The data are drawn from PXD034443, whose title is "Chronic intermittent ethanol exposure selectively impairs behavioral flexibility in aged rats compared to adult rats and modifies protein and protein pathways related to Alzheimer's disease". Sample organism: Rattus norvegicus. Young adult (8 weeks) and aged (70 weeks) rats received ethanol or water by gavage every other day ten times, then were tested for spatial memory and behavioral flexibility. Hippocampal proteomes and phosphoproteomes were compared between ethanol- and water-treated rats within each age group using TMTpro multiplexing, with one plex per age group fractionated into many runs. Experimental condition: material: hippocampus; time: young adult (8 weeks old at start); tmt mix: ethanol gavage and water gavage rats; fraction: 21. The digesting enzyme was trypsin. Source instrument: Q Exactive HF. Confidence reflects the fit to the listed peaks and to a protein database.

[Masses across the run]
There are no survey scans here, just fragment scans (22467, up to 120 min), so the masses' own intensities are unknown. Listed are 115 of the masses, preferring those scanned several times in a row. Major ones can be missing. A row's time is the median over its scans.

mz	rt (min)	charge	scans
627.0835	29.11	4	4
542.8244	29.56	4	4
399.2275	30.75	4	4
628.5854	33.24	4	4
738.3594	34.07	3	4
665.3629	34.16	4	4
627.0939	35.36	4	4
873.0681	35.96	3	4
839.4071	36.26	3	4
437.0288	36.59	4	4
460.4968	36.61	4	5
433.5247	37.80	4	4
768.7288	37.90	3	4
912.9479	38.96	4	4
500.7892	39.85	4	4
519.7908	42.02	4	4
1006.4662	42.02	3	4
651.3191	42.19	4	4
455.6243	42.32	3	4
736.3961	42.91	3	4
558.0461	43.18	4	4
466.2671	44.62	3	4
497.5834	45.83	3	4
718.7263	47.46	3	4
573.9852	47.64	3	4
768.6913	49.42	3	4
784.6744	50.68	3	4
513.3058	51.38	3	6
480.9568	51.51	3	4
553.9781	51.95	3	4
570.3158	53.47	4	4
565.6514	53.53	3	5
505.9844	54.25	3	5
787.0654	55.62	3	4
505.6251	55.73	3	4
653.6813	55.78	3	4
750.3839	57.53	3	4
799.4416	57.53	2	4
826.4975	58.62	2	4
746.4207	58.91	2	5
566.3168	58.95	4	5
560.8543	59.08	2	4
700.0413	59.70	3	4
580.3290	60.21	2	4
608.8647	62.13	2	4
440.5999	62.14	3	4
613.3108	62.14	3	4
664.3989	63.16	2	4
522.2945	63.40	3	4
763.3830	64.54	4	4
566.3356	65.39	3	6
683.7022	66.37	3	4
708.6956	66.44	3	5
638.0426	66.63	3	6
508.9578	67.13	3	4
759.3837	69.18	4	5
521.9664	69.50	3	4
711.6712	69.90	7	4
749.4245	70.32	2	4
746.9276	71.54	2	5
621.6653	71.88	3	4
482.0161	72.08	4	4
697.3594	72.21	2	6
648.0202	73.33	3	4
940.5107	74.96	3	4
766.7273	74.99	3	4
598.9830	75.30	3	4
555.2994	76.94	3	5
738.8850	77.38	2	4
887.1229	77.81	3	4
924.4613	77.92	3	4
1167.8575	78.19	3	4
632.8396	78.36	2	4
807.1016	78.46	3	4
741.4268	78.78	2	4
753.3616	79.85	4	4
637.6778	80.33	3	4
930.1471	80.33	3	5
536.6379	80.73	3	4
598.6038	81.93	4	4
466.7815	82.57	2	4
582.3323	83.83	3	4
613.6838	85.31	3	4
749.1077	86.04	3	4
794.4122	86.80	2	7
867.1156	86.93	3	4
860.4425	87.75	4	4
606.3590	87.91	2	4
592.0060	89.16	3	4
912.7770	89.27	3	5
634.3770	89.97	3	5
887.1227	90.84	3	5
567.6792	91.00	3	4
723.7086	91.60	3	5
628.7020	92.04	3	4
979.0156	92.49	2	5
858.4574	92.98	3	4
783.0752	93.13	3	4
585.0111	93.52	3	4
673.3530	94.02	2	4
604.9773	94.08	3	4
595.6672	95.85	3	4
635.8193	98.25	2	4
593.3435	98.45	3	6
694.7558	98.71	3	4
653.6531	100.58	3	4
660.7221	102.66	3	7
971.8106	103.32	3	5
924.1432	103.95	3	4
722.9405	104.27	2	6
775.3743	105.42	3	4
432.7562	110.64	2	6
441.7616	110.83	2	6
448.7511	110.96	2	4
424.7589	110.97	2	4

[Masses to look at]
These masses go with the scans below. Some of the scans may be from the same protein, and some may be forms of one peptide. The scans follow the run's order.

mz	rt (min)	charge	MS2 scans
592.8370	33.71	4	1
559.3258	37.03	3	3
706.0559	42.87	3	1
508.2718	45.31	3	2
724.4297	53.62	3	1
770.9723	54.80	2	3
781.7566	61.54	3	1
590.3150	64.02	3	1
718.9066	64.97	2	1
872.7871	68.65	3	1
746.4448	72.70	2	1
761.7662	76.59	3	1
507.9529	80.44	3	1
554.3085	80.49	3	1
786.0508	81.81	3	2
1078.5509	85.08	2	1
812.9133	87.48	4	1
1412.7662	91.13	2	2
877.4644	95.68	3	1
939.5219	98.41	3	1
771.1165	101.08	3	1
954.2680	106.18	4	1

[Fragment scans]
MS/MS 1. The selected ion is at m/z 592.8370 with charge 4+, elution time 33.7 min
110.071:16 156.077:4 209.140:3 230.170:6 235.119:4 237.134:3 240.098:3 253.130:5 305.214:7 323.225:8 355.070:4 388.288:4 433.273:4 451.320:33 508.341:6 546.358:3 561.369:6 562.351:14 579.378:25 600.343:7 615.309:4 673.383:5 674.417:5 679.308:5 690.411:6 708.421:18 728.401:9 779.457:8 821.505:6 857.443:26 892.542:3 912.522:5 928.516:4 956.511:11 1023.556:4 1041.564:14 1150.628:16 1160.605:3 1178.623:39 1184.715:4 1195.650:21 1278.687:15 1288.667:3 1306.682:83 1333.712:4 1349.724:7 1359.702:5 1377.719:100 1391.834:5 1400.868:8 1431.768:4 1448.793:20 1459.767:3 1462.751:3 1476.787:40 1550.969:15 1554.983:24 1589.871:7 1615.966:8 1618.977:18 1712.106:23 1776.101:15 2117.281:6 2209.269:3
Annotated peaks:
* 451.320 = y1 +K[TMTpro]
* 579.378 = y2 +Q
* 708.421 = y3 +E
* 779.457 = y4 +A
* 892.542 = y5 +L
* 433.273 = b1 +[TMTpro]-Q
* 546.358 = b2 +L
* 674.417 = b3 +Q
* 912.522 = b5 +HT
* 1041.564 = b6 +E
* 1178.623 = b7 +H
* 1306.682 = b8 +Q
* 1377.719 = b9 +A
* 1476.787 = b10 +V
* 1589.871 = b11 +L
* 561.369 = y2-H2O
* 562.351 = y2-NH3
* 690.411 = y3-H2O
* 1023.556 = b6-H2O
* 1160.605 = b7-H2O
* 1288.667 = b8-H2O
* 1359.702 = b9-H2O
* 1459.767 = b10-NH3
* 1150.628 = a7
* 1278.687 = a8
* 1349.724 = a9
* 1448.793 = a10
* 110.071 = H immonium
* 305.214 = whole tag
Best candidate: [TMTpro]-QLQHTEHQAVLAEQK[TMTpro] (confidence 0.99)
Source protein: ATP-binding cassette sub-family C member 5 (Abcc5, Q9QYM0)

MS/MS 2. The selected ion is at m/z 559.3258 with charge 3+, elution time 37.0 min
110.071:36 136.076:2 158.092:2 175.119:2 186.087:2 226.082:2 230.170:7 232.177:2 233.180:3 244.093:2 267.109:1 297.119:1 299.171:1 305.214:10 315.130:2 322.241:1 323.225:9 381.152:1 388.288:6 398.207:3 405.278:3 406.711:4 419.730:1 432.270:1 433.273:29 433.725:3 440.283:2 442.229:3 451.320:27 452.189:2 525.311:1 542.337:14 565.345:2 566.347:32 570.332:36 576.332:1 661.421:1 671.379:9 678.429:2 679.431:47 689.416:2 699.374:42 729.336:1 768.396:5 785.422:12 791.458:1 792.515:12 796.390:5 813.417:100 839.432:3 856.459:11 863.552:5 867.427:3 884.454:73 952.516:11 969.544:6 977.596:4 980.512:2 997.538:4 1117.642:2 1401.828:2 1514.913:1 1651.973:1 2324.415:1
Annotated peaks:
* 451.320 = y1 +K[TMTpro]
* 566.347 = y2 +D
* 679.431 = y3 +L
* 792.515 = y4 +I
* 863.552 = y5 +A
* 977.596 = y6 +N
* 433.273 = b1 +[TMTpro]-Q
* 570.332 = b2 +H
* 699.374 = b3 +E
* 813.417 = b4 +N
* 884.454 = b5 +A
* 997.538 = b6 +I
* 661.421 = y3-H2O
* 796.390 = b4-NH3
* 398.207 = b4-H2O^2+
* 867.427 = b5-NH3
* 433.725 = b5-H2O^2+
* 980.512 = b6-NH3
* 405.278 = a1
* 542.337 = a2
* 671.379 = a3
* 785.422 = a4
* 856.459 = a5
* 969.544 = a6
* 158.092 = int. NA-CO
* 186.087 = int. NA
* 226.082 = int. EN-H2O
* 244.093 = int. EN
* 267.109 = int. HE
* 297.119 = int. ENA-H2O
* 299.171 = int. NAI
* 315.130 = int. ENA
* 381.152 = int. HEN
* 452.189 = int. HENA
* 110.071 = H immonium
* 305.214 = whole tag
Best candidate: [TMTpro]-QHENAILDK[TMTpro] (confidence 0.99)
Source protein: Dishevelled associated activator of morphogenesis 2 (Daam2, A0A0G2K988)

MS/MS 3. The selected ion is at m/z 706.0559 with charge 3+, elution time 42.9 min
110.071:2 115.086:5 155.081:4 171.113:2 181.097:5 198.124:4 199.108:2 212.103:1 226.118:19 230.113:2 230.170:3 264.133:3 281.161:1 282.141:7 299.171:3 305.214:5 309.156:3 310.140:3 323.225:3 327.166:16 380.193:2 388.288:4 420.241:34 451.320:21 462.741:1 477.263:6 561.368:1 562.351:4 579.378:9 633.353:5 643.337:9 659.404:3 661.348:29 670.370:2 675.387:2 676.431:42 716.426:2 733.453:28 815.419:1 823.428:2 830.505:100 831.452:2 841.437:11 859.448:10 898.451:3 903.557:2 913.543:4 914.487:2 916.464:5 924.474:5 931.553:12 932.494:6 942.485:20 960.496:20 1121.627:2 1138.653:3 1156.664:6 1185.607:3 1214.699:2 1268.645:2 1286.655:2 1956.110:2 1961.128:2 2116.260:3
Annotated peaks:
* 451.320 = y1 +K[TMTpro]
* 579.378 = y2 +Q
* 676.431 = y3 +P
* 733.453 = y4 +G
* 830.505 = y5 +P
* 931.553 = y6 +T
* 1156.664 = y8 +PQ
* 420.241 = b1 +[TMTpro]-N[Deamidated]
* 477.263 = b2 +G
* 661.348 = b4 +PS
* 859.448 = b6 +PT
* 960.496 = b7 +T
* 1185.607 = b9 +PQ
* 1286.655 = b10 +T
* 561.368 = y2-H2O
* 562.351 = y2-NH3
* 659.404 = y3-NH3
* 716.426 = y4-NH3
* 913.543 = y6-H2O
* 1138.653 = y8-H2O
* 643.337 = b4-H2O
* 841.437 = b6-H2O
* 942.485 = b7-H2O
* 1268.645 = b10-H2O
* 633.353 = a4
* 831.452 = a6
* 932.494 = a7
* 155.081 = int. GP
* 171.113 = int. PT-CO
* 181.097 = int. PT-H2O
* 198.124 = int. PQ-CO
* 199.108 = int. PT
* 212.103 = int. QT-H2O
* 226.118 = int. PQ
* 230.113 = int. QT
* 309.156 = int. TPQ-H2O
* 327.166 = int. TPQ
* 380.193 = int. PGPQ
* 305.214 = whole tag
Best candidate: [TMTpro]-N[Deamidated]GPSPTTPQTPGPQK[TMTpro] (confidence 0.99)
Source protein: Centrosomal protein 170B (Cep170b, D4A1G8)

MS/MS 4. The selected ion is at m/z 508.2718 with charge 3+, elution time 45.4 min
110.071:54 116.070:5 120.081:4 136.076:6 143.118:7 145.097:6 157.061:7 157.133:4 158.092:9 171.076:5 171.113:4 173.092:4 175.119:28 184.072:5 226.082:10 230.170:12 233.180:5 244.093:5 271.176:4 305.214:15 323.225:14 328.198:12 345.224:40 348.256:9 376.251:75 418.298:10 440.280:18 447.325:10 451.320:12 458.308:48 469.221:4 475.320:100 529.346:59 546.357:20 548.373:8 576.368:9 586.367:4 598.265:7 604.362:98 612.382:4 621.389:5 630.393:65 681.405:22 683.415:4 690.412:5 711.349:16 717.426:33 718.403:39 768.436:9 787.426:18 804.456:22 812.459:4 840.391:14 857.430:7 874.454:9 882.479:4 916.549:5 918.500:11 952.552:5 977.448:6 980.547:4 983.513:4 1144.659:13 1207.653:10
Annotated peaks:
* 175.119 = y1 +R
* 469.221 = y3 +MY
* 598.265 = y4 +E
* 711.349 = y5 +I
* 840.391 = y6 +E
* 977.448 = y7 +H
* 418.298 = b1 +[TMTpro]-L
* 546.357 = b2 +Q
* 683.415 = b3 +H
* 812.459 = b4 +E
* 158.092 = y1-NH3
* 110.071 = H immonium
* 136.076 = Y immonium
* 305.214 = whole tag
Best candidate: [TMTpro]-LQHEIEMYR (confidence 0.99)
Source protein: Fatty-acid amide hydrolase 1 (Faah, P97612)

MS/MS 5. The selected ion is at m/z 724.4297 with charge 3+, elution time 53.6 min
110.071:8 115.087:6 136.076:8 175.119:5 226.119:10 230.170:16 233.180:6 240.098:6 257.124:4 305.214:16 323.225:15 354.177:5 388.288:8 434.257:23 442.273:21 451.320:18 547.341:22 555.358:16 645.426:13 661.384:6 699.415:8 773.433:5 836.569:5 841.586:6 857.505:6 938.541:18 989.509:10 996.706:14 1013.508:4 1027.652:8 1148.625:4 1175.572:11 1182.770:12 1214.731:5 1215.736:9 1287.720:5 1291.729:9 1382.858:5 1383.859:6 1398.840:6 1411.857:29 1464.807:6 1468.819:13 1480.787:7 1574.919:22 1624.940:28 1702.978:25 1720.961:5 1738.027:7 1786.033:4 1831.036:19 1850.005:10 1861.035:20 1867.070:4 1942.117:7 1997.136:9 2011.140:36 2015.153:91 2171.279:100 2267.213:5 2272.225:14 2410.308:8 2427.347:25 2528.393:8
Annotated peaks:
* 451.320 = y1 +K[TMTpro]
* 996.706 = y3 +LK[TMTpro]
* 1182.770 = y5 +AD
* 1398.840 = y7 +TD
* 1624.940 = y9 +PE
* 1738.027 = y10 +L
* 434.257 = b1 +[TMTpro]-E
* 547.341 = b2 +L
* 773.433 = b4 +PE
* 989.509 = b6 +TD
* 1175.572 = b8 +AD
* 1720.961 = b10 +LK[TMTpro]
* 2171.279 = precursor
* 305.214 = whole tag
Best candidate: [TMTpro]-ELPETDADLK[TMTpro]K[TMTpro] (confidence 0.99)
Source protein: Histone PARylation factor 1 (Hpf1, A0A8I6AFC5)

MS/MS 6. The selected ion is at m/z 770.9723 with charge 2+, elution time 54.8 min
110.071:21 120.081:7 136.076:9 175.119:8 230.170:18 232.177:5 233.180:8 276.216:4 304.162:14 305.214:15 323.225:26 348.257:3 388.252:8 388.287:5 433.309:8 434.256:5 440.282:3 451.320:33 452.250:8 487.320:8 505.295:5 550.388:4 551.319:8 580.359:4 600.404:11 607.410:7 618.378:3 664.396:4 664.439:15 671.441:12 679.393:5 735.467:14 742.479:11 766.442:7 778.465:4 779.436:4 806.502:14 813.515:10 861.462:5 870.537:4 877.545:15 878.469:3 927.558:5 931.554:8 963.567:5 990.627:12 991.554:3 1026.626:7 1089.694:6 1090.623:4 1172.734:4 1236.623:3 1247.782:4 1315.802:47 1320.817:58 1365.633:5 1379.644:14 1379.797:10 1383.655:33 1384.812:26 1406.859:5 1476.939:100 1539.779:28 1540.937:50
Annotated peaks:
* 451.320 = y1 +K[TMTpro]
* 550.388 = y2 +V
* 607.410 = y3 +G
* 735.467 = y5 +AG
* 806.502 = y6 +A
* 877.545 = y7 +A
* 990.627 = y8 +L
* 1089.694 = y9 +V
* 452.250 = b1 +[TMTpro]-M[Oxidation]
* 551.319 = b2 +V
* 664.396 = b3 +L
* 991.554 = b8
* 1090.623 = b9 +V
* 433.309 = y1-H2O
* 487.320 = b2-CH4SO
* 600.404 = b3-CH4SO
* 671.441 = b4-CH4SO
* 742.479 = b5-CH4SO
* 813.515 = b6-CH4SO
* 870.537 = b7-CH4SO
* 927.558 = b8-CH4SO
* 1026.626 = b9-CH4SO
* 963.567 = a8
* 1540.937 = precursor
* 305.214 = whole tag
Best candidate: [TMTpro]-M[Oxidation]VLAAAGGVK[TMTpro] (confidence 0.99)
Source protein: Cytochrome b-c1 complex subunit 1, mitochondrial (Uqcrc1, Q68FY0)

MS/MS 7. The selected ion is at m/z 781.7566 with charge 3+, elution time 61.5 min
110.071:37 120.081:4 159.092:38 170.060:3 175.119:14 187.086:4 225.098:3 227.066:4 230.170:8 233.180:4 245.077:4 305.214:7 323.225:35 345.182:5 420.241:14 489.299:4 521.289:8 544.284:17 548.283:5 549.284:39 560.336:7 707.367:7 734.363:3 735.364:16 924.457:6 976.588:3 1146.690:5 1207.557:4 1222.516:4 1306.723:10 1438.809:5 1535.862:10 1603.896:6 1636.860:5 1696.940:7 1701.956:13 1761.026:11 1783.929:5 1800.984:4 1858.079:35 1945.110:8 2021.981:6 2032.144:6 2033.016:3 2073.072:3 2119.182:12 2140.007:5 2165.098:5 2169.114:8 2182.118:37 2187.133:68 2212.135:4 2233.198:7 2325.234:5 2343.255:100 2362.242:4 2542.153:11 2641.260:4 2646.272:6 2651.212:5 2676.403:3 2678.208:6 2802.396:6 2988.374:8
Annotated peaks:
* 175.119 = y1 +R
* 544.284 = y5
* 976.588 = y6 +K[TMTpro]
* 1146.690 = y8 +GL
* 1306.723 = y9 +C[Carbamidomethyl]
* 1636.860 = y12 +C[Carbamidomethyl]GI
* 1783.929 = y13 +F
* 489.299 = b2 +[TMTpro]-PS
* 560.336 = b3 +A
* 924.457 = b6 +FC[Carbamidomethyl]G
* 2343.255 = precursor
* 120.081 = F immonium
* 305.214 = whole tag
Best candidate: [TMTpro]-PSAFC[Carbamidomethyl]GIC[Carbamidomethyl]GLK[TMTpro]PTGNR (confidence 0.90)
Source protein: Fatty-acid amide hydrolase 1 (Faah, P97612)

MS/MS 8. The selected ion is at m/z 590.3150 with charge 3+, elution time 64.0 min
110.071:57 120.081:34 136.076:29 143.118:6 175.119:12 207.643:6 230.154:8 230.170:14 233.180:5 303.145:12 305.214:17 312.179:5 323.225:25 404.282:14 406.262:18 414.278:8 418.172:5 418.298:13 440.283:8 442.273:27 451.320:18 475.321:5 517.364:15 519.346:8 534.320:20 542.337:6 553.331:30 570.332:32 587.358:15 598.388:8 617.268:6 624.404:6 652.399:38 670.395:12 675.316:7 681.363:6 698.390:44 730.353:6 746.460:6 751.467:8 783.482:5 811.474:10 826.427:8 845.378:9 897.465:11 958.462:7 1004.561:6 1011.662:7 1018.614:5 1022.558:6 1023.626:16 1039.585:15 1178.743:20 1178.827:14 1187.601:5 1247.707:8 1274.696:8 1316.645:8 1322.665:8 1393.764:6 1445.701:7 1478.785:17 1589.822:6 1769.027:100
Annotated peaks:
* 303.145 = y2 +HF
* 418.172 = y3 +D
* 617.268 = y5 +AQ
* 730.353 = y6 +L
* 845.378 = y7 +D
* 958.462 = y8 +L
* 442.273 = b1 +[TMTpro]-H
* 570.332 = b2 +Q
* 698.390 = b3 +Q
* 811.474 = b4 +L
* 1039.585 = b6 +LD
* 681.363 = b3-NH3
* 1022.558 = b6-NH3
* 414.278 = a1
* 542.337 = a2
* 670.395 = a3
* 783.482 = a4
* 110.071 = H immonium
* 120.081 = F immonium
* 305.214 = whole tag
Best candidate: [TMTpro]-HQQLLDLAQDHF (confidence 0.99)
Source protein: Cytochrome b-c1 complex subunit 1, mitochondrial (Uqcrc1, Q68FY0)

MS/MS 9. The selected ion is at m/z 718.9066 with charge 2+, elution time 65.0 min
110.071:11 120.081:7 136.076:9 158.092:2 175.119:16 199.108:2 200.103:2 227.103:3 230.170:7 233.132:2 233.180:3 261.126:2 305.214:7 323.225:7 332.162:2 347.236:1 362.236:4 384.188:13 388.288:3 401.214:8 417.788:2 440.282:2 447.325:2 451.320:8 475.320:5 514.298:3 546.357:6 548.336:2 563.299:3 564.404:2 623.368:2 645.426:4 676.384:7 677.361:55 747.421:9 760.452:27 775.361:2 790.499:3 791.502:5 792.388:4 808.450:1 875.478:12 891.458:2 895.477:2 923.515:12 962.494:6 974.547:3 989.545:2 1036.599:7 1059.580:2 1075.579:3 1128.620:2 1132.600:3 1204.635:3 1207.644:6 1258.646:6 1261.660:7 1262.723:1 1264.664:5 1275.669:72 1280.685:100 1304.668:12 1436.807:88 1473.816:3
Annotated peaks:
* 175.119 = y1 +R
* 401.214 = y3 +PE
* 514.298 = y4 +L
* 677.361 = y5 +Y
* 792.388 = y6 +D
* 891.458 = y7 +V
* 962.494 = y8 +A
* 1075.579 = y9 +I
* 362.236 = b1 +[TMTpro]-G
* 475.320 = b2 +I
* 546.357 = b3 +A
* 645.426 = b4 +V
* 760.452 = b5 +D
* 923.515 = b6 +Y
* 1036.599 = b7 +L
* 158.092 = y1-NH3
* 384.188 = y3-NH3
* 775.361 = y6-NH3
* 447.325 = a2
* 1436.807 = precursor
* 136.076 = Y immonium
* 305.214 = whole tag
Best candidate: [TMTpro]-GIAVDYLPER (confidence 0.99)
Source protein: Prolyl 4-hydroxylase subunit alpha-1 (P4ha1, P54001)

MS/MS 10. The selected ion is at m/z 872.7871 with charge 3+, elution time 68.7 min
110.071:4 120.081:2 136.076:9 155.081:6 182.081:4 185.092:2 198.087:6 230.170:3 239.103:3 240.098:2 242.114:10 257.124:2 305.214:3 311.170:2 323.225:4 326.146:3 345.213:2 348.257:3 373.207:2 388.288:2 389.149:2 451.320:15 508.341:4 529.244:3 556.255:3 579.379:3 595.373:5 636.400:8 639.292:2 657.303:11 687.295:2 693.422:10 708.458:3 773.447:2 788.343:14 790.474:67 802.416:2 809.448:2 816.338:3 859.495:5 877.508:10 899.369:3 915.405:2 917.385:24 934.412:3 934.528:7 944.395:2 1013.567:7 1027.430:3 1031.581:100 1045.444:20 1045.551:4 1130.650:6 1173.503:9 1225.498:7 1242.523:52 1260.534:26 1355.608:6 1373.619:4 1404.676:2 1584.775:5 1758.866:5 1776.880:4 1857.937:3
Annotated peaks:
* 451.320 = y1 +K[TMTpro]
* 579.379 = y2 +Q
* 636.400 = y3 +G
* 693.422 = y4 +G
* 790.474 = y5 +P
* 877.508 = y6 +S
* 934.528 = y7 +G
* 1031.581 = y8 +P
* 1130.650 = y9 +V
* 529.244 = b6
* 657.303 = b7 +Q
* 788.343 = b8 +M
* 917.385 = b9 +E
* 1045.444 = b10 +Q
* 1173.503 = b11 +Q
* 1260.534 = b12 +S
* 1373.619 = b13 +L
* 773.447 = y5-NH3
* 859.495 = y6-H2O
* 1013.567 = y8-H2O
* 639.292 = b7-H2O
* 899.369 = b9-H2O
* 1027.430 = b10-H2O
* 1242.523 = b12-H2O
* 1355.608 = b13-H2O
* 155.081 = int. PG
* 185.092 = int. SP
* 242.114 = int. PGS
* 257.124 = int. QQ
* 389.149 = int. QME
* 556.255 = int. PGMAAQ
* 305.214 = whole tag
Best candidate: TPGMAAQMEQQSLLVPGSPGGQK[TMTpro] (confidence 0.99)
Source protein: Centrosomal protein 170B (Cep170b, D4A1G8)

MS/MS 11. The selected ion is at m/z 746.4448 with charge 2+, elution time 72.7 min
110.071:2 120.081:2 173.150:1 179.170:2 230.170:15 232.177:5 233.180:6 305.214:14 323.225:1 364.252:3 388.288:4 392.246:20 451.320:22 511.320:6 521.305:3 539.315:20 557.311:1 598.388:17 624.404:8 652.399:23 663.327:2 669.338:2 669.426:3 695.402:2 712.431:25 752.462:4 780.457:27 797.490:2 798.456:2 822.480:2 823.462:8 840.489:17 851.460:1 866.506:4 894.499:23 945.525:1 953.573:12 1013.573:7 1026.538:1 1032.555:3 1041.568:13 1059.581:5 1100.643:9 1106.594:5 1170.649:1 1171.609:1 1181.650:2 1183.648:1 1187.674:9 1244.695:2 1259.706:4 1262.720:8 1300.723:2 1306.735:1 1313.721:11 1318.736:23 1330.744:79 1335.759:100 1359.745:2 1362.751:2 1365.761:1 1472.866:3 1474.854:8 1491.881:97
Annotated peaks:
* 451.320 = y1 +K[TMTpro]
* 598.388 = y2 +F
* 712.431 = y3 +N
* 840.489 = y4 +Q
* 953.573 = y5 +L
* 1100.643 = y6 +F
* 392.246 = b1 +[TMTpro]-S
* 539.315 = b2 +F
* 652.399 = b3 +L
* 780.457 = b4 +Q
* 894.499 = b5 +N
* 1041.568 = b6 +F
* 695.402 = y3-NH3
* 822.480 = y4-H2O
* 823.462 = y4-NH3
* 521.305 = b2-H2O
* 364.252 = a1
* 511.320 = a2
* 624.404 = a3
* 752.462 = a4
* 866.506 = a5
* 1013.573 = a6
* 1491.881 = precursor
* 120.081 = F immonium
* 305.214 = whole tag
Best candidate: [TMTpro]-SFLQNFK[TMTpro] (confidence 0.99)
Source protein: Fatty-acid amide hydrolase 1 (Faah, P97612)

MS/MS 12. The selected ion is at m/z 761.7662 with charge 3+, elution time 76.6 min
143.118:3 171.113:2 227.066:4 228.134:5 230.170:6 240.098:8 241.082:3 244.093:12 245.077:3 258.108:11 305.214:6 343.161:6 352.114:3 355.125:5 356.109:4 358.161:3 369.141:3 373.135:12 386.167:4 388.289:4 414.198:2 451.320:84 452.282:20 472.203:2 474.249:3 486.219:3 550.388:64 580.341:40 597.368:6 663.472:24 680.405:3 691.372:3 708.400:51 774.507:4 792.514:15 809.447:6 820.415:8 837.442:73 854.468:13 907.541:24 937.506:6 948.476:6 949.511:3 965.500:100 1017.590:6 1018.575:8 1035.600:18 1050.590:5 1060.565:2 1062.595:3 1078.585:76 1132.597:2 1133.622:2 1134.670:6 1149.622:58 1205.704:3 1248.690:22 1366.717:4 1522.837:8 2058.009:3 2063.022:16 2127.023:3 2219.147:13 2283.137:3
Annotated peaks:
* 451.320 = y1 +K[TMTpro]
* 550.388 = y2 +V
* 663.472 = y3 +L
* 792.514 = y4 +E
* 907.541 = y5 +D
* 1035.600 = y6 +Q
* 1134.670 = y7 +V
* 1205.704 = y8 +A
* 452.282 = b1 +[TMTpro]-F
* 580.341 = b2 +Q
* 708.400 = b3 +Q
* 837.442 = b4 +E
* 965.500 = b5 +Q
* 1078.585 = b6 +L
* 1149.622 = b7 +A
* 1248.690 = b8 +V
* 774.507 = y4-H2O
* 1017.590 = y6-H2O
* 1018.575 = y6-NH3
* 691.372 = b3-NH3
* 820.415 = b4-NH3
* 948.476 = b5-NH3
* 1060.565 = b6-H2O
* 1132.597 = b7-NH3
* 680.405 = a3
* 809.447 = a4
* 937.506 = a5
* 1050.590 = a6
* 143.118 = int. AV-CO
* 171.113 = int. AV
* 227.066 = int. DE-H2O
* 228.134 = int. VQ
* 240.098 = int. QE-H2O
* 244.093 = int. QD
* 245.077 = int. DE
* 258.108 = int. QE
* 343.161 = int. VQD
* 355.125 = int. QDE-H2O
* 358.161 = int. DEL
* 373.135 = int. QDE
* 386.167 = int. QQE
* 414.198 = int. AVQD
* 472.203 = int. VQDE
* 486.219 = int. QDEL
* 305.214 = whole tag
Best candidate: [TMTpro]-FQQEQLAVQDELVK[TMTpro] (confidence 0.99)
Source protein: MICOS complex subunit Mic25 (Chchd6, D4A7N1)

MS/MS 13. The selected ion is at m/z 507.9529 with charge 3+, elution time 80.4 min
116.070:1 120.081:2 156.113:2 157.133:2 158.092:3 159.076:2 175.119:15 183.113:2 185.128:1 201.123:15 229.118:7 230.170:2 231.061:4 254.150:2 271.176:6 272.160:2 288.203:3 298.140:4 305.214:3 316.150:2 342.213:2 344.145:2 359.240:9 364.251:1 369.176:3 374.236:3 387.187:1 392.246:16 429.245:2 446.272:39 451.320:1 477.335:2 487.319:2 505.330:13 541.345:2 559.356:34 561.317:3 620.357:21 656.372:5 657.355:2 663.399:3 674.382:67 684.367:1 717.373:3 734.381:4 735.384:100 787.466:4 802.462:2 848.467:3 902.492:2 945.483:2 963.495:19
Annotated peaks:
* 175.119 = y1 +R
* 288.203 = y2 +L
* 359.240 = y3 +A
* 446.272 = y4 +S
* 559.356 = y5 +L
* 674.382 = y6 +D
* 787.466 = y7 +I
* 902.492 = y8 +D
* 392.246 = b1 +[TMTpro]-S
* 505.330 = b2 +L
* 620.357 = b3 +D
* 735.384 = b4 +D
* 848.467 = b5 +I
* 963.495 = b6 +D
* 158.092 = y1-NH3
* 271.176 = y2-NH3
* 342.213 = y3-NH3
* 429.245 = y4-NH3
* 541.345 = y5-H2O
* 656.372 = y6-H2O
* 657.355 = y6-NH3
* 487.319 = b2-H2O
* 717.373 = b4-H2O
* 945.483 = b6-H2O
* 364.251 = a1
* 477.335 = a2
* 157.133 = int. AL-CO
* 159.076 = int. SA
* 183.113 = int. LS-H2O
* 185.128 = int. AL
* 201.123 = int. LS
* 229.118 = int. LD
* 231.061 = int. DD
* 254.150 = int. LSA-H2O
* 272.160 = int. LSA
* 298.140 = int. DLS-H2O
* 316.150 = int. DLS
* 344.145 = int. LDD
* 387.187 = int. DLSA
* 305.214 = whole tag
Best candidate: [TMTpro]-SLDDIDLSALR (confidence 0.99)
Source protein: non-specific serine/threonine protein kinase (Mink1, A0A0G2JV77)

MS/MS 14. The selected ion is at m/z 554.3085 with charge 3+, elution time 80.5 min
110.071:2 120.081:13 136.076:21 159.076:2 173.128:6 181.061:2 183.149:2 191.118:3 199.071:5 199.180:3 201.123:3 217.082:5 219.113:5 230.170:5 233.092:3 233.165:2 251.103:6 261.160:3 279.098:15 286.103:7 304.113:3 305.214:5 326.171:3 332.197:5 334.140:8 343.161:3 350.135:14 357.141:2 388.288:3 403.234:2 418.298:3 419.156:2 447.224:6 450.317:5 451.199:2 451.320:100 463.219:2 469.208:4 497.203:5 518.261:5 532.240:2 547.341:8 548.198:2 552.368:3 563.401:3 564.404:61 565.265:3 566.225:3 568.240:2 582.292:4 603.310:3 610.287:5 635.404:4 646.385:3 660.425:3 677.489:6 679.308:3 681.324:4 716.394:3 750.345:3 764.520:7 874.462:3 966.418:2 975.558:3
Annotated peaks:
* 451.320 = y1 +K[TMTpro]
* 564.404 = y2 +I
* 677.489 = y3 +L
* 764.520 = y4 +S
* 279.098 = b2 +YD
* 350.135 = b3 +A
* 497.203 = b4 +F
* 610.287 = b5 +L
* 681.324 = b6 +A
* 750.345 = b7-H2O
* 966.418 = b9-H2O
* 251.103 = a2
* 469.208 = a4
* 582.292 = a5
* 159.076 = int. AS
* 173.128 = int. SL-CO
* 191.118 = int. AF-CO
* 199.071 = int. SE-H2O
* 201.123 = int. SL
* 217.082 = int. SE
* 219.113 = int. AF
* 233.165 = int. FL-CO
* 261.160 = int. FL
* 286.103 = int. SES-H2O
* 304.113 = int. SES
* 332.197 = int. AFL
* 334.140 = int. DAF
* 403.234 = int. AFLA
* 447.224 = int. DAFL
* 120.081 = F immonium
* 136.076 = Y immonium
* 305.214 = whole tag
Best candidate: YDAFLASESLIK[TMTpro] (confidence 0.99)
Source protein: Large ribosomal subunit protein uL1 (Rpl10a, P62907)

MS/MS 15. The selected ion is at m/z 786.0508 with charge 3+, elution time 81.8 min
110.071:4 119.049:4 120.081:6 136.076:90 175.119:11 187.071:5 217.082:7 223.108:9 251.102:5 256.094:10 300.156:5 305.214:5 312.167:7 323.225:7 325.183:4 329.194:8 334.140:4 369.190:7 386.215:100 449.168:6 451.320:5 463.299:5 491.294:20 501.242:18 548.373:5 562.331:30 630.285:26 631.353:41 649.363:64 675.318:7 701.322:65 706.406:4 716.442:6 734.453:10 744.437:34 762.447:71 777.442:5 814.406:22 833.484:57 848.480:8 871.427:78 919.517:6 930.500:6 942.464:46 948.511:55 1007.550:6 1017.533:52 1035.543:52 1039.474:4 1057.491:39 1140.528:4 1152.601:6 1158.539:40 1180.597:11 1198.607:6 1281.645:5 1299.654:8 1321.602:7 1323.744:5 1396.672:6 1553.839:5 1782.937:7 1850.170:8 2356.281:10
Annotated peaks:
* 175.119 = y1 +R
* 329.194 = y3 +PG
* 386.215 = y4 +G
* 501.242 = y5 +D
* 630.285 = y6 +E
* 701.322 = y7 +A
* 814.406 = y8 +L
* 871.427 = y9 +G
* 942.464 = y10 +A
* 1057.491 = y11 +D
* 1158.539 = y12 +T
* 1321.602 = y13 +Y
* 491.294 = b1 +[TMTpro]-W
* 562.331 = b2 +A
* 649.363 = b3 +S
* 762.447 = b4 +L
* 833.484 = b5 +A
* 948.511 = b6 +D
* 1035.543 = b7 +S
* 1198.607 = b8 +Y
* 1299.654 = b9 +T
* 312.167 = y3-NH3
* 369.190 = y4-NH3
* 1039.474 = y11-H2O
* 1140.528 = y12-H2O
* 631.353 = b3-H2O
* 744.437 = b4-H2O
* 930.500 = b6-H2O
* 1017.533 = b7-H2O
* 1180.597 = b8-H2O
* 1281.645 = b9-H2O
* 1396.672 = b10-H2O
* 463.299 = a1
* 734.453 = a4
* 1007.550 = a7
* 187.071 = int. AD
* 217.082 = int. TD
* 223.108 = int. SY-CO
* 251.102 = int. SY
* 300.156 = int. LAD
* 136.076 = Y immonium
* 305.214 = whole tag
Best candidate: [TMTpro]-WASLADSYTDAGLAEDGPGR (confidence 0.99)
Source protein: Centrosomal protein 170B (Cep170b, D4A1G8)

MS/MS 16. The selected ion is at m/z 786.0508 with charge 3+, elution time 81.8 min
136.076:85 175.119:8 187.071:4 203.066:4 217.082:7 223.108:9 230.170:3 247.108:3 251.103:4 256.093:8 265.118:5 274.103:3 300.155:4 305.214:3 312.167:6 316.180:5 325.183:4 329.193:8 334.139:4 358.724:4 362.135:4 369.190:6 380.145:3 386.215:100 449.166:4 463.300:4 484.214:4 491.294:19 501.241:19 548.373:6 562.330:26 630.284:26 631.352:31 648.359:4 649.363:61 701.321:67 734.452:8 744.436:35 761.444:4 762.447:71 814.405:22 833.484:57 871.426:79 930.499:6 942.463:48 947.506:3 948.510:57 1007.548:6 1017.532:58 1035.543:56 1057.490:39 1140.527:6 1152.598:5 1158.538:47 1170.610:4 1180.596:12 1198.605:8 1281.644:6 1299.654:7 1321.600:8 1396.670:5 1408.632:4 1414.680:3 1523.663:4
The same precursor as scan 15 and at about the same time. The peaks in common include that scan's y6, y7, y8, y9, y10, y11, y12 and y13.
Annotated peaks:
* 175.119 = y1 +R
* 329.193 = y3 +PG
* 386.215 = y4 +G
* 501.241 = y5 +D
* 630.284 = y6 +E
* 701.321 = y7 +A
* 814.405 = y8 +L
* 871.426 = y9 +G
* 942.463 = y10 +A
* 1057.490 = y11 +D
* 1158.538 = y12 +T
* 1321.600 = y13 +Y
* 1408.632 = y14 +S
* 1523.663 = y15 +D
* 491.294 = b1 +[TMTpro]-W
* 562.330 = b2 +A
* 649.363 = b3 +S
* 762.447 = b4 +L
* 833.484 = b5 +A
* 948.510 = b6 +D
* 1035.543 = b7 +S
* 1198.605 = b8 +Y
* 1299.654 = b9 +T
* 1414.680 = b10 +D
* 312.167 = y3-NH3
* 369.190 = y4-NH3
* 484.214 = y5-NH3
* 1140.527 = y12-H2O
* 631.352 = b3-H2O
* 744.436 = b4-H2O
* 930.499 = b6-H2O
* 1017.532 = b7-H2O
* 1180.596 = b8-H2O
* 1281.644 = b9-H2O
* 1396.670 = b10-H2O
* 463.300 = a1
* 734.452 = a4
* 1007.548 = a7
* 1170.610 = a8
* 187.071 = int. AD
* 203.066 = int. DS
* 217.082 = int. TD
* 223.108 = int. SY-CO
* 247.108 = int. YT-H2O
* 251.103 = int. SY
* 256.093 = int. ADS-H2O
* 265.118 = int. YT
* 274.103 = int. ADS
* 300.155 = int. LAD
* 362.135 = int. YTD-H2O
* 380.145 = int. YTD
* 136.076 = Y immonium
* 305.214 = whole tag
Best candidate: [TMTpro]-WASLADSYTDAGLAEDGPGR (confidence 0.99)
Source protein: Centrosomal protein 170B (Cep170b, D4A1G8)

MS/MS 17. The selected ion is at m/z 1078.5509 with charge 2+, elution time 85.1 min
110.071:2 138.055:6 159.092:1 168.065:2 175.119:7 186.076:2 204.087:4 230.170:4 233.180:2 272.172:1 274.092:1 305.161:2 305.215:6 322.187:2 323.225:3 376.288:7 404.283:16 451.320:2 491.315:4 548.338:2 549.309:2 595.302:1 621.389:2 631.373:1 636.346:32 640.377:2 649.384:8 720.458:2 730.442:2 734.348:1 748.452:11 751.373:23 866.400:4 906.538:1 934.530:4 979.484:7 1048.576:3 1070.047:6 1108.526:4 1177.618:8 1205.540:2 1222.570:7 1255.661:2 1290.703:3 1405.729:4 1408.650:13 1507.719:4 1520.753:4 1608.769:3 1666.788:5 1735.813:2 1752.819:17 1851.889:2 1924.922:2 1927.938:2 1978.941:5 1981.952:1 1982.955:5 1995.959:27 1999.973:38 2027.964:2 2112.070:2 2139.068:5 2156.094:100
Annotated peaks:
* 175.119 = y1 +R
* 322.187 = y2 +F
* 549.309 = y4 +QV
* 636.346 = y5 +S
* 751.373 = y6 +D
* 866.400 = y7 +D
* 979.484 = y8 +I
* 1108.526 = y9 +E
* 1222.570 = y10 +N
* 1408.650 = y11 +W
* 1507.719 = y12 +V
* 1608.769 = y13 +T
* 1752.819 = y15 +SG
* 404.283 = b1 +[TMTpro]-V
* 491.315 = b2 +S
* 548.338 = b3 +G
* 649.384 = b4 +T
* 748.452 = b5 +V
* 934.530 = b6 +W
* 1048.576 = b7 +N
* 1177.618 = b8 +E
* 1290.703 = b9 +I
* 1405.729 = b10 +D
* 1520.753 = b11 +D
* 305.161 = y2-NH3
* 734.348 = y6-NH3
* 1205.540 = y10-NH3
* 631.373 = b4-H2O
* 730.442 = b5-H2O
* 376.288 = a1
* 621.389 = a4
* 720.458 = a5
* 906.538 = a6
* 1070.047 = precursor-NH3^2+
* 2156.094 = precursor
* 159.092 = W immonium
* 305.215 = whole tag
Best candidate: [TMTpro]-VSGTVWNEIDDSQVFR (confidence 0.99)
Source protein: Dishevelled associated activator of morphogenesis 2 (Daam2, A0A0G2K988)

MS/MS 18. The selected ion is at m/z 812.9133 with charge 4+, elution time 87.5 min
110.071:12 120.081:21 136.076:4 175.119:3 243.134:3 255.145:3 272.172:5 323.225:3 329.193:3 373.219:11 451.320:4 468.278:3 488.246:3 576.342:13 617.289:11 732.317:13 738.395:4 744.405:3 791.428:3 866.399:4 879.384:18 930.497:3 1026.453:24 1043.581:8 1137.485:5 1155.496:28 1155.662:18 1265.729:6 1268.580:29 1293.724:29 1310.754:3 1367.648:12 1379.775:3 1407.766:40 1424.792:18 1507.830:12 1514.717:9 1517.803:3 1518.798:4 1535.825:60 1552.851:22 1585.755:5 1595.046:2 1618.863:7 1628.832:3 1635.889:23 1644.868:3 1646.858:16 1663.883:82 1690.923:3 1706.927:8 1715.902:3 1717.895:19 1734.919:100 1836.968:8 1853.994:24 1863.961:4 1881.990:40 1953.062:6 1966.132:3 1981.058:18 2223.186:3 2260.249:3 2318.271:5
Annotated peaks:
* 175.119 = y1 +R
* 272.172 = y2 +P
* 373.219 = y3 +T
* 488.246 = y4 +D
* 617.289 = y5 +E
* 732.317 = y6 +D
* 879.384 = y7 +F
* 1026.453 = y8 +F
* 1155.496 = y9 +E
* 1268.580 = y10 +I
* 1367.648 = y11 +V
* 1514.717 = y12 +F
* 1585.755 = y13 +A
* 576.342 = b2 +[TMTpro]-RD
* 930.497 = b5 +PQE
* 1043.581 = b6 +L
* 1293.724 = b8 +LH
* 1407.766 = b9 +N
* 1535.825 = b10 +Q
* 1663.883 = b11 +Q
* 1734.919 = b12 +A
* 1881.990 = b13 +F
* 1981.058 = b14 +V
* 2223.186 = b16 +IE
* 255.145 = y2-NH3
* 1137.485 = y9-H2O
* 1517.803 = b10-H2O
* 1518.798 = b10-NH3
* 1646.858 = b11-NH3
* 1717.895 = b12-NH3
* 1265.729 = a8
* 1379.775 = a9
* 1507.830 = a10
* 1635.889 = a11
* 1706.927 = a12
* 1853.994 = a13
* 1953.062 = a14
* 243.134 = int. EL
* 110.071 = H immonium
* 120.081 = F immonium
Best candidate: [TMTpro]-RDPQELLHNQQAFVIEFFDEDTPR (confidence 0.99)
Source protein: Centrosomal protein 170B (Cep170b, D4A1G8)

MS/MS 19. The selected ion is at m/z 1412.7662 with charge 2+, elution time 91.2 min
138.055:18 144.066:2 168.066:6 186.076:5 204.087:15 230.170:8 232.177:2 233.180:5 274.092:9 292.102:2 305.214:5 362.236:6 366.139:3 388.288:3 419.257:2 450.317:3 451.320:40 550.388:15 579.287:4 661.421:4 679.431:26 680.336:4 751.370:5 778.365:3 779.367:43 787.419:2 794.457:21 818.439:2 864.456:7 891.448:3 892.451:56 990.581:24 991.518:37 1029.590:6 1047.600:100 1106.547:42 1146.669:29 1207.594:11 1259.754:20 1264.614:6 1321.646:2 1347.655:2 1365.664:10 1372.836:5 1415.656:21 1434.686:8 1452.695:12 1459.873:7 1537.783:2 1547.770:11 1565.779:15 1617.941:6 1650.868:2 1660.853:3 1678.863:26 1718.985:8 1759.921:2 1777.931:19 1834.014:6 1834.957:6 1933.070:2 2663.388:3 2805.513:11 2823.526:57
Annotated peaks:
* 451.320 = y1 +K[TMTpro]
* 550.388 = y2 +V
* 679.431 = y3 +E
* 794.457 = y4 +D
* 990.581 = y6 +PV
* 1047.600 = y7 +G
* 1146.669 = y8 +V
* 1259.754 = y9 +L
* 1372.836 = y10 +L
* 1459.873 = y11 +S
* 1617.941 = y13 +GT
* 1718.985 = y14 +T
* 1834.014 = y15 +D
* 1933.070 = y16 +V
* 362.236 = b1 +[TMTpro]-G
* 419.257 = b2 +G
* 579.287 = b3 +C[Carbamidomethyl]
* 779.367 = b5 +EA
* 892.451 = b6 +I
* 991.518 = b7 +V
* 1106.547 = b8 +D
* 1207.594 = b9 +T
* 1264.614 = b10 +G
* 1365.664 = b11 +T
* 1452.695 = b12 +S
* 1565.779 = b13 +L
* 1678.863 = b14 +L
* 1777.931 = b15 +V
* 1834.957 = b16 +G
* 661.421 = y3-H2O
* 1029.590 = y7-H2O
* 1347.655 = b11-H2O
* 1434.686 = b12-H2O
* 1547.770 = b13-H2O
* 1660.853 = b14-H2O
* 1759.921 = b15-H2O
* 751.370 = a5
* 864.456 = a6
* 1537.783 = a13
* 1650.868 = a14
* 305.214 = whole tag
Best candidate: [TMTpro]-GGC[Carbamidomethyl]EAIVDTGTSLLVGPVDEVK[TMTpro] (confidence 0.99)
Source protein: Cathepsin D (Ctsd, A6HY44)

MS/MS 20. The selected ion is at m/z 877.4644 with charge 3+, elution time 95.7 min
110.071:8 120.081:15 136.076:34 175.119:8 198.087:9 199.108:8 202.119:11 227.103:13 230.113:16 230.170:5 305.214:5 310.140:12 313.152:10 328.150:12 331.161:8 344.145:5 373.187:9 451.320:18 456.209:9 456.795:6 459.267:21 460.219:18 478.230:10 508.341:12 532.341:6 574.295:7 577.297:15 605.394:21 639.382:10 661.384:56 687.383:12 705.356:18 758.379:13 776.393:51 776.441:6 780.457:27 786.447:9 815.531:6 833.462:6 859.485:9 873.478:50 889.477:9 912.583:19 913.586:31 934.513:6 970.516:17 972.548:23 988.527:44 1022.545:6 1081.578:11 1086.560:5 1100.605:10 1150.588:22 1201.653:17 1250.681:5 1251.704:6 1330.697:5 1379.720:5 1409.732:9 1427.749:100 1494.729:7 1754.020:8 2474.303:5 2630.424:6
Annotated peaks:
* 175.119 = y1 +R
* 459.267 = y4 +NGL
* 574.295 = y5 +D
* 687.383 = y6 +L
* 786.447 = y7 +V
* 873.478 = y8 +S
* 972.548 = y9 +V
* 1100.605 = y10 +Q
* 1201.653 = y11 +T
* 1330.697 = y12 +E
* 1427.749 = y13 +P
* 230.113 = b3 +GTA
* 331.161 = b4 +T
* 478.230 = b5 +F
* 577.297 = b6 +V
* 705.356 = b7 +Q
* 776.393 = b8 +A
* 889.477 = b9 +L
* 1409.732 = y13-H2O
* 313.152 = b4-H2O
* 460.219 = b5-H2O
* 758.379 = b8-H2O
* 1086.560 = b11-H2O
* 202.119 = a3
* 199.108 = int. PE-CO
* 227.103 = int. PE
* 310.140 = int. PET-H2O
* 328.150 = int. PET
* 456.209 = int. PETQ
* 120.081 = F immonium
Best candidate: GTATFVQALQSVPETQVSVLDNGLR (confidence 0.99)
Source protein: Cytochrome b-c1 complex subunit 1, mitochondrial (Uqcrc1, Q68FY0)

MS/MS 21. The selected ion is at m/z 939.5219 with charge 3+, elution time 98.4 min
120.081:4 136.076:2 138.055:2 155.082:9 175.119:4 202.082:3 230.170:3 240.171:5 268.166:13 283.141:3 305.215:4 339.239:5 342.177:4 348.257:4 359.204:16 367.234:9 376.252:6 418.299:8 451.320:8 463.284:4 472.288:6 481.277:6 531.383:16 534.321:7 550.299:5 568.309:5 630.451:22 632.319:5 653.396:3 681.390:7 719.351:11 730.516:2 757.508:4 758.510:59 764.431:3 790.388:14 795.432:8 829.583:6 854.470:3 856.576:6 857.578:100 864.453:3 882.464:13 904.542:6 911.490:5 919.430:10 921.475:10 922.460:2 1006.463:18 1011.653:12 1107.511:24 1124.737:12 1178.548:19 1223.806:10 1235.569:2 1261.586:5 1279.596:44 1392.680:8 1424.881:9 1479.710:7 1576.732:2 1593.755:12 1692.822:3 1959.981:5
Annotated peaks:
* 175.119 = y1 +R
* 359.204 = y3 +PS
* 472.288 = y4 +L
* 632.319 = y5 +C[Carbamidomethyl]
* 719.351 = y6 +S
* 790.388 = y7 +A
* 919.430 = y8 +E
* 1006.463 = y9 +S
* 1107.511 = y10 +T
* 1178.548 = y11 +A
* 1279.596 = y12 +T
* 1392.680 = y13 +I
* 1479.710 = y14 +S
* 1593.755 = y15 +N
* 1692.822 = y16 +V
* 1959.981 = y19 +PGL
* 418.299 = b1 +[TMTpro]-L
* 531.383 = b2 +L
* 630.451 = b3 +V
* 758.510 = b4 +Q
* 857.578 = b5 +V
* 1011.653 = b7 +PG
* 1124.737 = b8 +L
* 1223.806 = b9 +V
* 1424.881 = b11 +NS
* 342.177 = y3-NH3
* 1261.586 = y12-H2O
* 1576.732 = y15-NH3
* 730.516 = a4
* 829.583 = a5
* 155.082 = int. PG
* 202.082 = int. NS
* 268.166 = int. PGL
* 367.234 = int. VPGL
* 481.277 = int. PGLVN
* 568.309 = int. PGLVNS
* 305.215 = whole tag
Best candidate: [TMTpro]-LLVQVPGLVNSITATSEASC[Carbamidomethyl]LPSR (confidence 0.99)
Source protein: Centriolar satellite-associated tubulin polyglutamylase complex regulator 1 (Cstpp1, Q5M9F0)

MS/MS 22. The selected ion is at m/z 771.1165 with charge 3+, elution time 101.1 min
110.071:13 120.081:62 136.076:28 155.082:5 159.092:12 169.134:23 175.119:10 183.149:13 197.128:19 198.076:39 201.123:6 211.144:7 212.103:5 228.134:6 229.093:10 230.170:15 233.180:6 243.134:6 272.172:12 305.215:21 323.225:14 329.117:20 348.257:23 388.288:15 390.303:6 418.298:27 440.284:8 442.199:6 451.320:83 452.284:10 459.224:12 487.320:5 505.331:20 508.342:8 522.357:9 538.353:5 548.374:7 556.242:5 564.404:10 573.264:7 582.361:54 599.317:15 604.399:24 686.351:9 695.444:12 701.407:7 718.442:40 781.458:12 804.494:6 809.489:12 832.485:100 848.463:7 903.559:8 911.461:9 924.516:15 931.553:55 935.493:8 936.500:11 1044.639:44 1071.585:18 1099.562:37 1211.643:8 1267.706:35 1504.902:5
Annotated peaks:
* 451.320 = y1 +K[TMTpro]
* 582.361 = y2 +M
* 695.444 = y3 +L
* 809.489 = y4 +N
* 924.516 = y5 +D
* 1071.585 = y6 +F
* 1267.706 = y8 +PV
* 418.298 = b1 +[TMTpro]-I
* 505.331 = b2 +S
* 604.399 = b3 +V
* 718.442 = b4 +N
* 832.485 = b5 +N
* 931.553 = b6 +V
* 1044.639 = b7 +L
* 487.320 = b2-H2O
* 390.303 = a1
* 804.494 = a5
* 903.559 = a6
* 169.134 = int. PV-CO
* 183.149 = int. LP-CO
* 197.128 = int. PV
* 211.144 = int. LP
* 228.134 = int. NL
* 229.093 = int. NN
* 459.224 = int. PVFD
* 573.264 = int. PVFDN
* 686.351 = int. PVFDNL
* 120.081 = F immonium
* 305.215 = whole tag
Best candidate: [TMTpro]-ISVNNVLPVFDNLMK[TMTpro] (confidence 0.99)
Source protein: Cathepsin D (Ctsd, A6HY44)

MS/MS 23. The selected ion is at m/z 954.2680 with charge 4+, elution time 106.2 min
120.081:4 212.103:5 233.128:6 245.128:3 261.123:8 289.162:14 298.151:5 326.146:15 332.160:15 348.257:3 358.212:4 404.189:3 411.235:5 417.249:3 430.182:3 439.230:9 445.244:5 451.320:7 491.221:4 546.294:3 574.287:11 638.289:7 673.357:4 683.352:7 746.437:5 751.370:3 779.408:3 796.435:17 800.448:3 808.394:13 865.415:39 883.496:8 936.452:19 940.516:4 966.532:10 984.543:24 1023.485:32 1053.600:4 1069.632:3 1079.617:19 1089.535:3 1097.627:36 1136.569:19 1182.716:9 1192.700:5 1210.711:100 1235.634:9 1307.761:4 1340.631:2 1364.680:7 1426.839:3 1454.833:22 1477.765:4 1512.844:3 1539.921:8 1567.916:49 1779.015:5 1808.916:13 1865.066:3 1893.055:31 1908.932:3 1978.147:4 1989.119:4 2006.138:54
Annotated peaks:
* 289.162 = y3 +GGR
* 404.189 = y4 +D
* 491.221 = y5 +S
* 638.289 = y6 +F
* 751.370 = y7 +L
* 808.394 = y8 +G
* 865.415 = y9 +G
* 936.452 = y10 +A
* 1023.485 = y11 +S
* 1136.569 = y12 +L
* 1235.634 = y13 +V
* 1364.680 = y14 +E
* 1477.765 = y15 +L
* 1808.916 = y18 +PYA
* 746.437 = b5
* 883.496 = b6 +H
* 984.543 = b7 +T
* 1097.627 = b8 +L
* 1210.711 = b9 +I
* 1307.761 = b10 +P
* 1454.833 = b11 +F
* 1567.916 = b12 +L
* 1779.015 = b14 +PN
* 1893.055 = b15 +N
* 2006.138 = b16 +I
* 966.532 = b7-H2O
* 1079.617 = b8-H2O
* 1192.700 = b9-H2O
* 1989.119 = b16-NH3
* 1069.632 = a8
* 1182.716 = a9
* 1426.839 = a11
* 1539.921 = a12
* 1865.066 = a15
* 1978.147 = a16
* 212.103 = int. PN
* 233.128 = int. PY-CO
* 245.128 = int. PF
* 261.123 = int. PY
* 326.146 = int. PNN
* 332.160 = int. PYA
* 358.212 = int. IPF
* 439.230 = int. LPNN
* 445.244 = int. IPYA
* 574.287 = int. PYALE
* 673.357 = int. PYALEV
* 683.352 = int. PFLPNN
* 120.081 = F immonium
Best candidate: [TMTpro]-LEAAGHTLIPFLPNNIPYALEVLSAGGLFSDGGR (confidence 0.99)
Source protein: Fatty-acid amide hydrolase 1 (Faah, P97612)

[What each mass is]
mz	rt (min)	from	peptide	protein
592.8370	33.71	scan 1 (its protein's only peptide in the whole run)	[TMTpro]-QLQHTEHQAVLAEQK[TMTpro]	Abcc5 (rests on one peptide)
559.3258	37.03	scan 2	[TMTpro]-QHENAILDK[TMTpro]	Daam2
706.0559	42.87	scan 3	[TMTpro]-N[Deamidated]GPSPTTPQTPGPQK[TMTpro]	Cep170b
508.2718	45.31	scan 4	[TMTpro]-LQHEIEMYR	Faah
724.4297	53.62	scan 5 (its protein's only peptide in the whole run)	[TMTpro]-ELPETDADLK[TMTpro]K[TMTpro]	Hpf1 (rests on one peptide)
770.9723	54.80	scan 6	[TMTpro]-M[Oxidation]VLAAAGGVK[TMTpro]	Uqcrc1
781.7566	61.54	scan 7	[TMTpro]-PSAFC[Carbamidomethyl]GIC[Carbamidomethyl]GLK[TMTpro]PTGNR	Faah
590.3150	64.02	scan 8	[TMTpro]-HQQLLDLAQDHF	Uqcrc1
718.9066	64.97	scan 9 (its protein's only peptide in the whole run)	[TMTpro]-GIAVDYLPER	P4ha1 (rests on one peptide)
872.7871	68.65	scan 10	TPGMAAQMEQQSLLVPGSPGGQK[TMTpro]	Cep170b
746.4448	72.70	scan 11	[TMTpro]-SFLQNFK[TMTpro]	Faah
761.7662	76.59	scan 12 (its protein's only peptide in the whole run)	[TMTpro]-FQQEQLAVQDELVK[TMTpro]	Chchd6 (rests on one peptide)
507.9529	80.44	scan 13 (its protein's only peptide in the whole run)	[TMTpro]-SLDDIDLSALR	Mink1 (rests on one peptide)
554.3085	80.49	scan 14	YDAFLASESLIK[TMTpro]	Rpl10a
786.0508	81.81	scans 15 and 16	[TMTpro]-WASLADSYTDAGLAEDGPGR	Cep170b
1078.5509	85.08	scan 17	[TMTpro]-VSGTVWNEIDDSQVFR	Daam2
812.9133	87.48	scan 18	[TMTpro]-RDPQELLHNQQAFVIEFFDEDTPR	Cep170b
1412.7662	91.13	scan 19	[TMTpro]-GGC[Carbamidomethyl]EAIVDTGTSLLVGPVDEVK[TMTpro]	Ctsd
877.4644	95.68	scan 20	GTATFVQALQSVPETQVSVLDNGLR	Uqcrc1
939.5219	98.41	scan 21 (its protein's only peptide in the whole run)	[TMTpro]-LLVQVPGLVNSITATSEASC[Carbamidomethyl]LPSR	Cstpp1 (rests on one peptide)
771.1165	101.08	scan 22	[TMTpro]-ISVNNVLPVFDNLMK[TMTpro]	Ctsd
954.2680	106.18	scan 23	[TMTpro]-LEAAGHTLIPFLPNNIPYALEVLSAGGLFSDGGR	Faah

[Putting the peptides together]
- Scans 2 and 17: 2 peptides of Dishevelled associated activator of morphogenesis 2 (Daam2, A0A0G2K988). These scans cover residues 318-326 and 618-633 of its 1115 residues.
- Scans 3, 10, 15, 16 and 18: 4 peptides of Centrosomal protein 170B (Cep170b, D4A1G8). These scans cover residues 392-415, 636-658, 663-682 and 962-976 of its 1575 residues.
- Scans 4, 7, 11 and 23: 4 peptides of Fatty-acid amide hydrolase 1 (Faah, P97612). These scans cover residues 245-260, 353-393 and 447-455 of its 579 residues.
- Scans 6, 8 and 20: 3 peptides of Cytochrome b-c1 complex subunit 1, mitochondrial (Uqcrc1, Q68FY0). These scans cover residues 34-58 and 229-250 of its 480 residues.
- Scans 19 and 22: 2 peptides of Cathepsin D (Ctsd, A6HY44). These scans cover residues 201-215 and 283-304 of its 407 residues.